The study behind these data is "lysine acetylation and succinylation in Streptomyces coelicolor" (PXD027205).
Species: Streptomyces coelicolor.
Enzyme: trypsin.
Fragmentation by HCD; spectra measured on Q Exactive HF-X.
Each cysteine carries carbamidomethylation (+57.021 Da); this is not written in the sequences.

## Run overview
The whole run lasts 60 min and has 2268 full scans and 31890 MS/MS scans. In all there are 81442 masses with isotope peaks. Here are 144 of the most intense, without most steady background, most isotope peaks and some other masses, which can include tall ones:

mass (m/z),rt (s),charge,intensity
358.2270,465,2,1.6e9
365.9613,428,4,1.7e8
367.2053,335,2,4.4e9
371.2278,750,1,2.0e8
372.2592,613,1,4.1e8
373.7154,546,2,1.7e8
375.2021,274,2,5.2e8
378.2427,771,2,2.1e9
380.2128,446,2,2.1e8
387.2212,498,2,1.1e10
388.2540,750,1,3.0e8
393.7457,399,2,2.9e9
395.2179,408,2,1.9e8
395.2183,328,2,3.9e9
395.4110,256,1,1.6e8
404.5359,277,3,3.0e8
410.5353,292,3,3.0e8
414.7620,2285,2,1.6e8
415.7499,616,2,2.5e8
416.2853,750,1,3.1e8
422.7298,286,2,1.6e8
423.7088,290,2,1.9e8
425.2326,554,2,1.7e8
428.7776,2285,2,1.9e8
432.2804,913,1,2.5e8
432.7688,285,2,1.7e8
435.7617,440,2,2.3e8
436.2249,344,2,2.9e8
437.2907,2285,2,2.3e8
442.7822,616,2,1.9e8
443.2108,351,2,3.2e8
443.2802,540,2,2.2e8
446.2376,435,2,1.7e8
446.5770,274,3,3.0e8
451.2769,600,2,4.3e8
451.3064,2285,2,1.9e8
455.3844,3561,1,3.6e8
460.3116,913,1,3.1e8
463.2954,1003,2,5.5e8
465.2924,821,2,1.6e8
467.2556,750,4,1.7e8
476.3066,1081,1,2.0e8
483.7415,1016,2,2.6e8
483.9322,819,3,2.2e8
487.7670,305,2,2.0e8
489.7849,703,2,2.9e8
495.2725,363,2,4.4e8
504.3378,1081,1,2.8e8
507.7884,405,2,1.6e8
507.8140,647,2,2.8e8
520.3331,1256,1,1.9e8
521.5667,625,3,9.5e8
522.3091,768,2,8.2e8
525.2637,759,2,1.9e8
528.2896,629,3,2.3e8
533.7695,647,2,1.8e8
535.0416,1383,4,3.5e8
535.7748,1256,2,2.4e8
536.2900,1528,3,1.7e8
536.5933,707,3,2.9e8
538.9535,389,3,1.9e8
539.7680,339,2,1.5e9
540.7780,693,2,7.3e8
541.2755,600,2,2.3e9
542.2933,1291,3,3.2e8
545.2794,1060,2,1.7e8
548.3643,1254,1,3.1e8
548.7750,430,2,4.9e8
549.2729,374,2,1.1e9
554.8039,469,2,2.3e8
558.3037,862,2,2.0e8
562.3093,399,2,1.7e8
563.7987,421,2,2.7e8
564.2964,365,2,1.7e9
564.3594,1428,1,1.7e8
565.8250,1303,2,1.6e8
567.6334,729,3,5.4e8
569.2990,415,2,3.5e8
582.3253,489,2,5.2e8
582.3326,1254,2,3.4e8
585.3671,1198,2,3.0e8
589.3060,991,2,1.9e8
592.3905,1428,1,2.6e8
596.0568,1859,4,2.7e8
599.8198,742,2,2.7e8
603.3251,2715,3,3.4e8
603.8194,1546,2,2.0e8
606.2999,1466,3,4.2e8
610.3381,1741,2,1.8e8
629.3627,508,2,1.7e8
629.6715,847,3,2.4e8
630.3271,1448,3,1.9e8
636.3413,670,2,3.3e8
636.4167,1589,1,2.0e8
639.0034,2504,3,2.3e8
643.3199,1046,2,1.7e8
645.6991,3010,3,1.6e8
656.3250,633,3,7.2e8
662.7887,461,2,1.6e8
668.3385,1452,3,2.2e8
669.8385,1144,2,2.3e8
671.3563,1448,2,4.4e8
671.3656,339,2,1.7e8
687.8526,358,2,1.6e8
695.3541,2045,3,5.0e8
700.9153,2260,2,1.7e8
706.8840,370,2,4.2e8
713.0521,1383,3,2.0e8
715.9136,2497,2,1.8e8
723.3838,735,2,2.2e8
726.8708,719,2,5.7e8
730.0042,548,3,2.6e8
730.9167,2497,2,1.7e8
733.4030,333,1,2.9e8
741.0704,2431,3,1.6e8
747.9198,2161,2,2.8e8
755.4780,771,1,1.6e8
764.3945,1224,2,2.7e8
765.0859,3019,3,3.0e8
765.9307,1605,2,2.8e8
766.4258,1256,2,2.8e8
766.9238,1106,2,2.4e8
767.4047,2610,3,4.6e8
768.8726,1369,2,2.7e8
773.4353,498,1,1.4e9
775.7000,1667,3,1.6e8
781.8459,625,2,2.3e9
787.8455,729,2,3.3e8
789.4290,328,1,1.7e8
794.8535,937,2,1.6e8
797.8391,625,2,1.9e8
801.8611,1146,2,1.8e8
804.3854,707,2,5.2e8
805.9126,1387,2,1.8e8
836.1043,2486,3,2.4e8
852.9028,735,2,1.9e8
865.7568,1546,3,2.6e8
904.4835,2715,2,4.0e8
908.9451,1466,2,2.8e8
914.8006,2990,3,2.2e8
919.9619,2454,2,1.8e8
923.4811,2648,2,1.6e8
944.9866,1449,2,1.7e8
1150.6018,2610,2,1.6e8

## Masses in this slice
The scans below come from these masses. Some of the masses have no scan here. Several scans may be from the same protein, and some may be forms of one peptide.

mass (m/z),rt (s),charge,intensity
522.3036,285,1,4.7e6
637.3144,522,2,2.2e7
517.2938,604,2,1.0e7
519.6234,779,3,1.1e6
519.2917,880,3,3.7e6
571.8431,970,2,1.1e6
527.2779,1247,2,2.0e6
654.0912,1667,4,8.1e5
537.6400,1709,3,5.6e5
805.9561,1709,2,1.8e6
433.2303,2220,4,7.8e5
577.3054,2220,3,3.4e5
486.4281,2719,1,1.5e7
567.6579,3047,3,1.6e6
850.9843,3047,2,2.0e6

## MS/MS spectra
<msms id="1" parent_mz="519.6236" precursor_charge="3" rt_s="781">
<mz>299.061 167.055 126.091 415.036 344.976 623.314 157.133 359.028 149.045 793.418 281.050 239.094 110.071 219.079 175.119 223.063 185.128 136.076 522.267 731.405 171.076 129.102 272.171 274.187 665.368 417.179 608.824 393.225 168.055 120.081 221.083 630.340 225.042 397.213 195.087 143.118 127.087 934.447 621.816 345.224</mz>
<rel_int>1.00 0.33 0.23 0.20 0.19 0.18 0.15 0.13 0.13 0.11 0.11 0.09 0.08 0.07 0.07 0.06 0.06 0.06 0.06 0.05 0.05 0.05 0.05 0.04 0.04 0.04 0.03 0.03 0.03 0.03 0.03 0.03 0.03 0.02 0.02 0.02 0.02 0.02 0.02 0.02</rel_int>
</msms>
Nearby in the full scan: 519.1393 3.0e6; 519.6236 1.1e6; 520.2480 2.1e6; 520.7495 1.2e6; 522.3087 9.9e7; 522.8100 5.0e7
Peak labels: 175.119 -> y1 +R; 274.187 -> y2 +V; 731.405 -> y6; 608.824 -> y10 2+; 665.368 -> y11 2+ +L; 110.071 -> immonium H; 136.076 -> immonium Y
Proposed peptide: [+43.0058]-ALLYGHKTQVEVR
Match confidence: 20%
Other candidates: ALLYGHK[+43.0058]TQVEVR - 15%
Protein: UvrABC system protein A (uvrA, Q9Z507), if the peptide is right

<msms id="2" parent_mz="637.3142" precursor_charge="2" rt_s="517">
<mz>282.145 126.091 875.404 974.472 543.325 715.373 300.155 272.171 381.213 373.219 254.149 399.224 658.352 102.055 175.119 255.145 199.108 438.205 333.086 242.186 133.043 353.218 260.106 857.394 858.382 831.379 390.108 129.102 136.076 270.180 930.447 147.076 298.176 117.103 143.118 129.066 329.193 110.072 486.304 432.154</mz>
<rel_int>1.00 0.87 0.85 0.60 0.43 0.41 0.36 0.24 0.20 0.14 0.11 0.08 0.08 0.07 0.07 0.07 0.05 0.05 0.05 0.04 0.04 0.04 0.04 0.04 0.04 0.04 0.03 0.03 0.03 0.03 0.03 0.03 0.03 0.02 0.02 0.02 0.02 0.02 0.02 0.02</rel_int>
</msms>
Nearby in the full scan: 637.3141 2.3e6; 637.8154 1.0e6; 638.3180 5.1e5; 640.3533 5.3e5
Peak labels: 175.119 -> y1 +R; 272.171 -> y2 +P; 373.219 -> y3 +T; 486.304 -> y4 +L; 543.325 -> y5 +G; 658.352 -> y6 +D; 715.373 -> y7 +G; 875.404 -> y8 +C; 438.205 -> y8 2+; 974.472 -> y9 +V; 300.155 -> b2 +EK[+42.0106]; 399.224 -> b3 +V; 255.145 -> y2-NH3; 857.394 -> y8-H2O; 858.382 -> y8-NH3; 282.145 -> b2-H2O; 381.213 -> b3-H2O; 102.055 -> a1; 199.108 -> internal-TP; 242.186 -> internal-K[+42.0106]V-CO; 260.106 -> internal-VC; 270.180 -> internal-K[+42.0106]V; 333.086 -> internal-CGD; 390.108 -> internal-CGDG; 432.154 -> internal-VCGD; 126.091 -> immonium K(ac)-NH3; 133.043 -> immonium C(cam); 143.118 -> immonium K(ac)
Proposed peptide: EK[+42.0106]VCGDGLTPR
Match confidence: 99%
Protein: Electron transfer oxidoreductase (SCO4559, Q9XAQ1)

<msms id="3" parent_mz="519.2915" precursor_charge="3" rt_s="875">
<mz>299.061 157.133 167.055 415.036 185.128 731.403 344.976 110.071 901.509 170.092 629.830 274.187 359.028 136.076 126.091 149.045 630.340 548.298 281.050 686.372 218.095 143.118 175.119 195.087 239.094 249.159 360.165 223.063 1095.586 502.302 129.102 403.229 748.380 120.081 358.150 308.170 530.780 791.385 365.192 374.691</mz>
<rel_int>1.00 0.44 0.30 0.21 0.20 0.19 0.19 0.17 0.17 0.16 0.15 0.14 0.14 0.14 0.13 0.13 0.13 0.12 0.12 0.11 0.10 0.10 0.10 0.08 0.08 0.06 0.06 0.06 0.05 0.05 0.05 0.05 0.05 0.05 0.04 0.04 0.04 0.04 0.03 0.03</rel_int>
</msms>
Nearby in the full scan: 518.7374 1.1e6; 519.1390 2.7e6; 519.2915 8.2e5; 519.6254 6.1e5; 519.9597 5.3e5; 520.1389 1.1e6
Peak labels: 175.119 -> y1 +R; 274.187 -> y2 +V; 403.229 -> y3 +E; 502.302 -> y4 +V; 731.403 -> y6 +TQ; 901.509 -> y7 +K[+42.0106]; 1095.586 -> y9 +GH; 548.298 -> y9 2+; 629.830 -> y10 2+ +Y; 686.372 -> y11 2+ +L; 185.128 -> b2 +AL; 157.133 -> a2; 358.150 -> internal-YGH; 365.192 -> internal-GHK[+42.0106]; 110.071 -> immonium H; 126.091 -> immonium K(ac)-NH3; 136.076 -> immonium Y; 143.118 -> immonium K(ac)
Proposed peptide: ALLYGHK[+42.0106]TQVEVR
Match confidence: 99%
Protein: UvrABC system protein A (uvrA, Q9Z507)

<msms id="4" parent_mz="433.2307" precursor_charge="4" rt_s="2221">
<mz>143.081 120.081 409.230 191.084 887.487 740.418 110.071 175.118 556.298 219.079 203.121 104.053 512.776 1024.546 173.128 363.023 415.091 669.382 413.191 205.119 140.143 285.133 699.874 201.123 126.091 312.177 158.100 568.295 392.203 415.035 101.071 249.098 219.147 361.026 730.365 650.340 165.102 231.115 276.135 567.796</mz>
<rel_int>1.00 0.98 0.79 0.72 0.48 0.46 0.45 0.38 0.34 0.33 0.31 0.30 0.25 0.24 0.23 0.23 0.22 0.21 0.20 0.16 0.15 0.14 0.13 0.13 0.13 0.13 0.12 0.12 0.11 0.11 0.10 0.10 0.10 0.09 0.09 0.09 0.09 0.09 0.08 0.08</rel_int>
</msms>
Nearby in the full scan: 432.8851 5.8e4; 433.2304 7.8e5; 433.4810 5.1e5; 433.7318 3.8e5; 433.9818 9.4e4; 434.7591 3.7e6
Peak labels: 175.118 -> y1 +R; 312.177 -> y2 +H; 409.230 -> y3 +P; 205.119 -> y3 2+; 556.298 -> y4 +F; 669.382 -> y5 +L; 740.418 -> y6 +A; 887.487 -> y7 +F; 1024.546 -> y8 +H; 512.776 -> y8 2+; 650.340 -> y10 2+ +FQ; 699.874 -> y11 2+ +V; 201.123 -> b2 +IS; 392.203 -> y3-NH3; 568.295 -> y9-NH3 2+; 173.128 -> a2; 191.084 -> internal-SM-CO; 203.121 -> internal-MV-CO; 219.079 -> internal-SM; 231.115 -> internal-MV; 276.135 -> internal-FQ; 285.133 -> internal-HF; 413.191 -> internal-FQH; 101.071 -> immonium Q; 104.053 -> immonium M; 110.071 -> immonium H; 120.081 -> immonium F
Proposed peptide: ISMVFQHFALFPHR
Match confidence: 99%
Protein: Glycine betaine transport ATP-binding protein (opuAA, Q9RJ80)

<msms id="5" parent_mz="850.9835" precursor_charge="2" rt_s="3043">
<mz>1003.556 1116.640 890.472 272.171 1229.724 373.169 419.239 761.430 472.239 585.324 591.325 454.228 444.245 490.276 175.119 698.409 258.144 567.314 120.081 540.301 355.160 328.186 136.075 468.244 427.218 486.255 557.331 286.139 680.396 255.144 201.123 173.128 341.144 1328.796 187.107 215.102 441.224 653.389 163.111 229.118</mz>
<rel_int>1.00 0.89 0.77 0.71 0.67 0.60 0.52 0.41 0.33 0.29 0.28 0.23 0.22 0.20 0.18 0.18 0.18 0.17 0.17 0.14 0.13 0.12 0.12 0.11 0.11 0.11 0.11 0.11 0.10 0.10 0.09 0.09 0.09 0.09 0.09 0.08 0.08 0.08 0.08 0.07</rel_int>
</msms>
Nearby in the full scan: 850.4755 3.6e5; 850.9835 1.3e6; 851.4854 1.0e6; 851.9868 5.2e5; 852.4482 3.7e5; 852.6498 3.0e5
Peak labels: 175.119 -> y1 +R; 272.171 -> y2 +P; 419.239 -> y3 +F; 490.276 -> y4 +A; 591.325 -> y5 +T; 761.430 -> y6 +K[+42.0106]; 890.472 -> y7 +E; 1003.556 -> y8 +L; 1116.640 -> y9 +L; 1229.724 -> y10 +L; 1328.796 -> y11 +V; 258.144 -> b3 +SGL; 373.169 -> b4 +D; 472.239 -> b5 +V; 585.324 -> b6 +L; 698.409 -> b7 +L; 255.144 -> y2-NH3; 355.160 -> b4-H2O; 454.228 -> b5-H2O; 567.314 -> b6-H2O; 680.396 -> b7-H2O; 444.245 -> a5; 557.331 -> a6; 187.107 -> internal-DV-CO; 201.123 -> internal-LD-CO; 215.102 -> internal-DV; 229.118 -> internal-LD; 286.139 -> internal-GLD; 328.186 -> internal-LDV; 120.081 -> immonium F
Proposed peptide: SGLDVLLLEK[+42.0106]TAFPR
Match confidence: 99%
Protein: Electron transfer oxidoreductase (SCO4559, Q9XAQ1)

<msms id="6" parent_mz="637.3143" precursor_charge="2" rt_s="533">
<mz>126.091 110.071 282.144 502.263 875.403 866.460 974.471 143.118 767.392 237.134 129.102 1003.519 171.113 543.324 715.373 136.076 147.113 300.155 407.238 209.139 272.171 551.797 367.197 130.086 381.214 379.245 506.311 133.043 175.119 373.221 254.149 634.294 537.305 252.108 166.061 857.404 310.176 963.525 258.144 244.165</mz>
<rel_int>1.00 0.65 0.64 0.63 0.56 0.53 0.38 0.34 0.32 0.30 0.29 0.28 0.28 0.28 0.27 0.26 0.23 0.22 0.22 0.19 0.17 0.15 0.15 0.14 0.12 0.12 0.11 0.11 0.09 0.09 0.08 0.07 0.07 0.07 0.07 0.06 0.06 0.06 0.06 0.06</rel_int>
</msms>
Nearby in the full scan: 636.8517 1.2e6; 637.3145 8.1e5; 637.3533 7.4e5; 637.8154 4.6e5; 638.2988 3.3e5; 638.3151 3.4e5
The same precursor as scan 2 and at about the same time. Shared peaks include scan 2's b2, y1, y2, y3, y5, y7, y8 and y9.
Peak labels: 175.119 -> y1 +R; 272.171 -> y2 +P; 373.221 -> y3 +T; 543.324 -> y5 +GL; 715.373 -> y7 +GD; 875.403 -> y8 +C; 974.471 -> y9 +V; 300.155 -> b2 +EK[+42.0106]; 282.144 -> b2-H2O; 381.214 -> b3-H2O; 126.091 -> immonium K(ac)-NH3; 133.043 -> immonium C(cam); 143.118 -> immonium K(ac)
Proposed peptide: EK[+42.0106]VCGDGLTPR
Match confidence: 99%
Protein: Electron transfer oxidoreductase (SCO4559, Q9XAQ1)

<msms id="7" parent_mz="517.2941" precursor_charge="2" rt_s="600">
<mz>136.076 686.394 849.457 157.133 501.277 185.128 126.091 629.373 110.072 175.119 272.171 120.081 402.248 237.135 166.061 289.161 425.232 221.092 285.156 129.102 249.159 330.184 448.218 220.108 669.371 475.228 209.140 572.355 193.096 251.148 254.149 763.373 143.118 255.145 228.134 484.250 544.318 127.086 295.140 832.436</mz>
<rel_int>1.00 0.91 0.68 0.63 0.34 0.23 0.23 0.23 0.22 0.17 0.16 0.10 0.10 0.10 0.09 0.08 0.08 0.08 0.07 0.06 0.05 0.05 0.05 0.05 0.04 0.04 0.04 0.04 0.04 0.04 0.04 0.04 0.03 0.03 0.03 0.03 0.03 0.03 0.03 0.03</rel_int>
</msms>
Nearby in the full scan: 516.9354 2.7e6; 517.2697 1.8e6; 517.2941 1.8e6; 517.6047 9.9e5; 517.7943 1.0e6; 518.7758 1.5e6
Peak labels: 175.119 -> y1 +R; 289.161 -> y2 +N; 402.248 -> y3 +I; 572.355 -> y4 +K[+42.0106]; 629.373 -> y5 +G; 686.394 -> y6 +G; 849.457 -> y7 +Y; 425.232 -> y7 2+; 185.128 -> b2 +AL; 669.371 -> y6-NH3; 832.436 -> y7-NH3; 330.184 -> b3-H2O; 157.133 -> a2; 193.096 -> internal-YG-CO; 221.092 -> internal-YG; 228.134 -> internal-GK[+42.0106]; 285.156 -> internal-GGK[+42.0106]; 448.218 -> internal-YGGK[+42.0106]; 126.091 -> immonium K(ac)-NH3; 136.076 -> immonium Y; 143.118 -> immonium K(ac)
Proposed peptide: ALYGGK[+42.0106]INR
Match confidence: 99%
Protein: 3-methyl-2-oxobutanoate hydroxymethyltransferase (panB, Q9RKS2)

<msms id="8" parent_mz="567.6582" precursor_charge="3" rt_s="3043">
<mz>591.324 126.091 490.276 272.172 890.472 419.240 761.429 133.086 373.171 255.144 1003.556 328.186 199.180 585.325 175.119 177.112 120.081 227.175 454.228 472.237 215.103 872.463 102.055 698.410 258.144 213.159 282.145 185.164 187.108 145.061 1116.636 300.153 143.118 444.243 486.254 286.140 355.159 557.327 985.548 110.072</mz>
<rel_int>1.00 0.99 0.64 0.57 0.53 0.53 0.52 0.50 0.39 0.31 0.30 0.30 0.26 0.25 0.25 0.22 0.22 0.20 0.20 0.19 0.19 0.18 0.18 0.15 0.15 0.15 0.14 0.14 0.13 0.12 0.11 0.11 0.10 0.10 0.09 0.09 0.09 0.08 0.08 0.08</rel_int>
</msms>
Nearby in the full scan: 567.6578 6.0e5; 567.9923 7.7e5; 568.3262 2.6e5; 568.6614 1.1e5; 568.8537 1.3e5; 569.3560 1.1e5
Same neutral mass as scan 5, in a different charge state and at about the same time. Shared peaks include that scan's y2, y3, y4, y5, y6, y7, y8 and y9.
Peak labels: 175.119 -> y1 +R; 272.172 -> y2 +P; 419.240 -> y3 +F; 490.276 -> y4 +A; 591.324 -> y5 +T; 761.429 -> y6 +K[+42.0106]; 890.472 -> y7 +E; 1003.556 -> y8 +L; 1116.636 -> y9 +L; 145.061 -> b2 +SG; 258.144 -> b3 +L; 373.171 -> b4 +D; 472.237 -> b5 +V; 585.325 -> b6 +L; 698.410 -> b7 +L; 255.144 -> y2-NH3; 872.463 -> y7-H2O; 985.548 -> y8-H2O; 355.159 -> b4-H2O; 454.228 -> b5-H2O; 444.243 -> a5; 557.327 -> a6; 185.164 -> internal-VL-CO; 187.108 -> internal-DV-CO; 199.180 -> internal-LL-CO; 213.159 -> internal-VL; 215.103 -> internal-DV; 227.175 -> internal-LL; 282.145 -> internal-EK[+42.0106]-H2O; 286.140 -> internal-GLD; 300.153 -> internal-EK[+42.0106]; 328.186 -> internal-LDV; 102.055 -> immonium E; 120.081 -> immonium F; 126.091 -> immonium K(ac)-NH3; 143.118 -> immonium K(ac)
Proposed peptide: SGLDVLLLEK[+42.0106]TAFPR
Match confidence: 99%
Protein: Electron transfer oxidoreductase (SCO4559, Q9XAQ1)

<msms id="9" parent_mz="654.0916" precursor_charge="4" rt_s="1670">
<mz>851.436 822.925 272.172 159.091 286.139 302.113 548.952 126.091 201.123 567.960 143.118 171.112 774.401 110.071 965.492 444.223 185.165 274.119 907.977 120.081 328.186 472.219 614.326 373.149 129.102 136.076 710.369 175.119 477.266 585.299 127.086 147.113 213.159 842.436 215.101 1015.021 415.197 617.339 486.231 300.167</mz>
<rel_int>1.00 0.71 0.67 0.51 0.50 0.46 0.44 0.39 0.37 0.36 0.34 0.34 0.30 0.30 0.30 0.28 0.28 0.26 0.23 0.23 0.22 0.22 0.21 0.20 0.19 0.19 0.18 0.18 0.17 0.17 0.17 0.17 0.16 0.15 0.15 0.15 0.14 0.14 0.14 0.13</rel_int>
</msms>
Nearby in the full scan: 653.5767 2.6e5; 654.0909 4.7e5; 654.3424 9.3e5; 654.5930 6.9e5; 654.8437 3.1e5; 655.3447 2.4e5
Peak labels: 147.113 -> y1 +K; 477.266 -> y5; 614.326 -> y6 +H; 617.339 -> y12 2+; 710.369 -> y14 2+ +GE; 774.401 -> y16 2+ +GA; 822.925 -> y17 2+ +P; 548.952 -> y17 3+; 851.436 -> y18 2+ +G; 567.960 -> y18 3+; 907.977 -> y19 2+ +I; 965.492 -> y20 2+ +D; 1015.021 -> y21 2+ +V; 171.112 -> b2 +VA; 286.139 -> b3 +D; 472.219 -> b4 +W; 585.299 -> b5 +I; 129.102 -> y1-H2O; 842.436 -> y18-H2O 2+; 143.118 -> a2; 444.223 -> a4; 185.165 -> internal-IV-CO; 213.159 -> internal-IV; 215.101 -> internal-VD; 274.119 -> internal-DW-CO; 300.167 -> internal-WI; 302.113 -> internal-DW; 328.186 -> internal-IVD; 373.149 -> internal-ADW; 415.197 -> internal-DWI; 486.231 -> internal-ADWI; 110.071 -> immonium H; 126.091 -> immonium K(ac)-NH3; 159.091 -> immonium W
Proposed peptide: VADWIVDIGPGAGEHGGK[+42.0106]VVHSGSVK
Match confidence: 99%
Protein: UvrABC system protein A (uvrA, Q9Z507)

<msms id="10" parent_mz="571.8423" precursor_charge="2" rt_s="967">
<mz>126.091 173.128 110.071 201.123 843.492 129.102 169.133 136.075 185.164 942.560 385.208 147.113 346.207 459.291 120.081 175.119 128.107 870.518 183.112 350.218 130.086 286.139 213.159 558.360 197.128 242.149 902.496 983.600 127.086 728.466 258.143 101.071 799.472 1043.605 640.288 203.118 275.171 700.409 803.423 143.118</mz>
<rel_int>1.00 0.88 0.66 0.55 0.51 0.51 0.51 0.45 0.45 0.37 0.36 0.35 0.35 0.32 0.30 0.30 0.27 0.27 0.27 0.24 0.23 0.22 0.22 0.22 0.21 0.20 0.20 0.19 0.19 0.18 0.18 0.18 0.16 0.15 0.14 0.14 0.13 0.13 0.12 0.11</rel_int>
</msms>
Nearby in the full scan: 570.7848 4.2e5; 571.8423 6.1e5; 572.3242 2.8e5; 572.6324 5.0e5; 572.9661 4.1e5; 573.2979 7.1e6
Peak labels: 147.113 -> y1 +K; 275.171 -> y2 +Q; 346.207 -> y3 +A; 459.291 -> y4 +L; 558.360 -> y5 +V; 728.466 -> y6 +K[+42.0106]; 843.492 -> y7 +D; 942.560 -> y8 +V; 1043.605 -> y9 +T; 201.123 -> b2 +VT; 129.102 -> y1-H2O; 130.086 -> y1-NH3; 258.143 -> y2-NH3; 183.112 -> b2-H2O; 173.128 -> a2; 385.208 -> internal-VDK[+42.0106]; 101.071 -> immonium Q; 126.091 -> immonium K(ac)-NH3; 143.118 -> immonium K(ac)
Proposed peptide: VTVDK[+42.0106]VLAQK
Match confidence: 99%
Protein: Pyridoxamine 5'-phosphate oxidase N-terminal domain-containing protein (SCO1156, Q9KZI9)

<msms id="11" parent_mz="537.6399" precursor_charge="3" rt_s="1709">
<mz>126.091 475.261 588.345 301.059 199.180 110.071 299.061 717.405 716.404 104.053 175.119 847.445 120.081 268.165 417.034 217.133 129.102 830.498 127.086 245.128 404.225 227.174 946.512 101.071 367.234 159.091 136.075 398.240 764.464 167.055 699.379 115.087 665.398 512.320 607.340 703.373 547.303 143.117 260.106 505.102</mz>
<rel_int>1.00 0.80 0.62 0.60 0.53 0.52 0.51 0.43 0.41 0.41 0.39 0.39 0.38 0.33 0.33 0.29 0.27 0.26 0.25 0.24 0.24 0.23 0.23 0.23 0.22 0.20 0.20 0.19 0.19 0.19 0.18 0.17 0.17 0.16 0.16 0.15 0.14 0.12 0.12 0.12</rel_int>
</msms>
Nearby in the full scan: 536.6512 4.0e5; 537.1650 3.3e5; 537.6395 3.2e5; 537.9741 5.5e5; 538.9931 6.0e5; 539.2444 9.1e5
Peak labels: 175.119 -> y1 +R; 404.225 -> y3 +TQ; 475.261 -> y4 +A; 588.345 -> y5 +I; 716.404 -> y6 +Q; 847.445 -> y7 +M; 946.512 -> y8 +V; 607.340 -> y10 2+ +PK[+42.0106]; 227.174 -> b2 +LI; 398.240 -> b4 +GN; 665.398 -> b6 +PK[+42.0106]; 764.464 -> b7 +V; 699.379 -> y6-NH3; 199.180 -> a2; 260.106 -> internal-MQ; 268.165 -> internal-PK[+42.0106]; 367.234 -> internal-PK[+42.0106]V; 101.071 -> immonium Q; 104.053 -> immonium M; 126.091 -> immonium K(ac)-NH3; 143.117 -> immonium K(ac)
Proposed peptide: LIGNPK[+42.0106]VMQIATQR
Match confidence: 99%
Protein: Electron transfer oxidoreductase (SCO4559, Q9XAQ1)

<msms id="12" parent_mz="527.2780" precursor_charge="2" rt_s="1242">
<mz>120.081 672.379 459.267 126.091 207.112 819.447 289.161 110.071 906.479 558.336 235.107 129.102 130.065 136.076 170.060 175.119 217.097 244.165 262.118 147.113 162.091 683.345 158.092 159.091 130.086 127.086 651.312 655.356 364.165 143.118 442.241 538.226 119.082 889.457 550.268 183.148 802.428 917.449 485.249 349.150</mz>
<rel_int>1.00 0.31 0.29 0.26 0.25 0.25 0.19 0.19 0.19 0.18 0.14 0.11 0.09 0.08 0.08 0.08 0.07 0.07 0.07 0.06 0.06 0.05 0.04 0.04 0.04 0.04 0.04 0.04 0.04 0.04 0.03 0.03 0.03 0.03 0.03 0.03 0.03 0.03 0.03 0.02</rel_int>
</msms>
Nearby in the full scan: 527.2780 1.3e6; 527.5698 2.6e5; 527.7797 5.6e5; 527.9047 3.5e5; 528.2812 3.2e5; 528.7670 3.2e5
Peak labels: 175.119 -> y1 +R; 289.161 -> y3 +GG; 459.267 -> y4 +K[+42.0106]; 558.336 -> y5 +V; 672.379 -> y6 +N; 819.447 -> y7 +F; 906.479 -> y8 +S; 235.107 -> b2 +FS; 158.092 -> y1-NH3; 442.241 -> y4-NH3; 655.356 -> y6-NH3; 889.457 -> y8-NH3; 217.097 -> b2-H2O; 364.165 -> b3-H2O; 207.112 -> a2; 262.118 -> internal-FN; 349.150 -> internal-SFN; 120.081 -> immonium F; 126.091 -> immonium K(ac)-NH3; 143.118 -> immonium K(ac)
Proposed peptide: FSFNVK[+42.0106]GGR
Match confidence: 99%
Protein: UvrABC system protein A (uvrA, Q9Z507)

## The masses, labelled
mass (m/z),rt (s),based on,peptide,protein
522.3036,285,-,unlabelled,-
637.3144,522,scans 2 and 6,EK[+42.0106]VCGDGLTPR,Electron transfer oxidoreductase (Q9XAQ1)
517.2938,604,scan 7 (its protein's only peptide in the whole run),ALYGGK[+42.0106]INR,panB (rests on one peptide)
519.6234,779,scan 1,[+43.0058]-ALLYGHKTQVEVR (only a guess),"uvrA, if the peptide is right"
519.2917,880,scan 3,ALLYGHK[+42.0106]TQVEVR,uvrA
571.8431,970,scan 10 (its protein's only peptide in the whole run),VTVDK[+42.0106]VLAQK,Pyridoxamine 5'-phosphate oxidase N-terminal domain-containing protein (Q9KZI9) (rests on one peptide)
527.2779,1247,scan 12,FSFNVK[+42.0106]GGR,uvrA
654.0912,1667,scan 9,VADWIVDIGPGAGEHGGK[+42.0106]VVHSGSVK,uvrA
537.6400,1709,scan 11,LIGNPK[+42.0106]VMQIATQR,Electron transfer oxidoreductase (Q9XAQ1)
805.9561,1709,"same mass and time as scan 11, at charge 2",LIGNPK[+42.0106]VMQIATQR,Electron transfer oxidoreductase (Q9XAQ1)
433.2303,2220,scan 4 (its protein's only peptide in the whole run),ISMVFQHFALFPHR,opuAA (rests on one peptide)
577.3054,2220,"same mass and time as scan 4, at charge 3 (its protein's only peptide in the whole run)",ISMVFQHFALFPHR,opuAA (rests on one peptide)
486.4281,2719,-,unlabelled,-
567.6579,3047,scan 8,SGLDVLLLEK[+42.0106]TAFPR,Electron transfer oxidoreductase (Q9XAQ1)
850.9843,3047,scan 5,SGLDVLLLEK[+42.0106]TAFPR,Electron transfer oxidoreductase (Q9XAQ1)

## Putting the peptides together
- Scans 2, 5, 6, 8 and 11: 3 peptides of Electron transfer oxidoreductase (SCO4559, Q9XAQ1). These scans cover residues 34-59 and 376-389 of its 430 residues.
- Scans 3, 9 and 12: 3 peptides of UvrABC system protein A (uvrA, Q9Z507). These scans cover residues 352-364, 558-583 and 735-743 of its 1014 residues. Scan 1 may belong here too.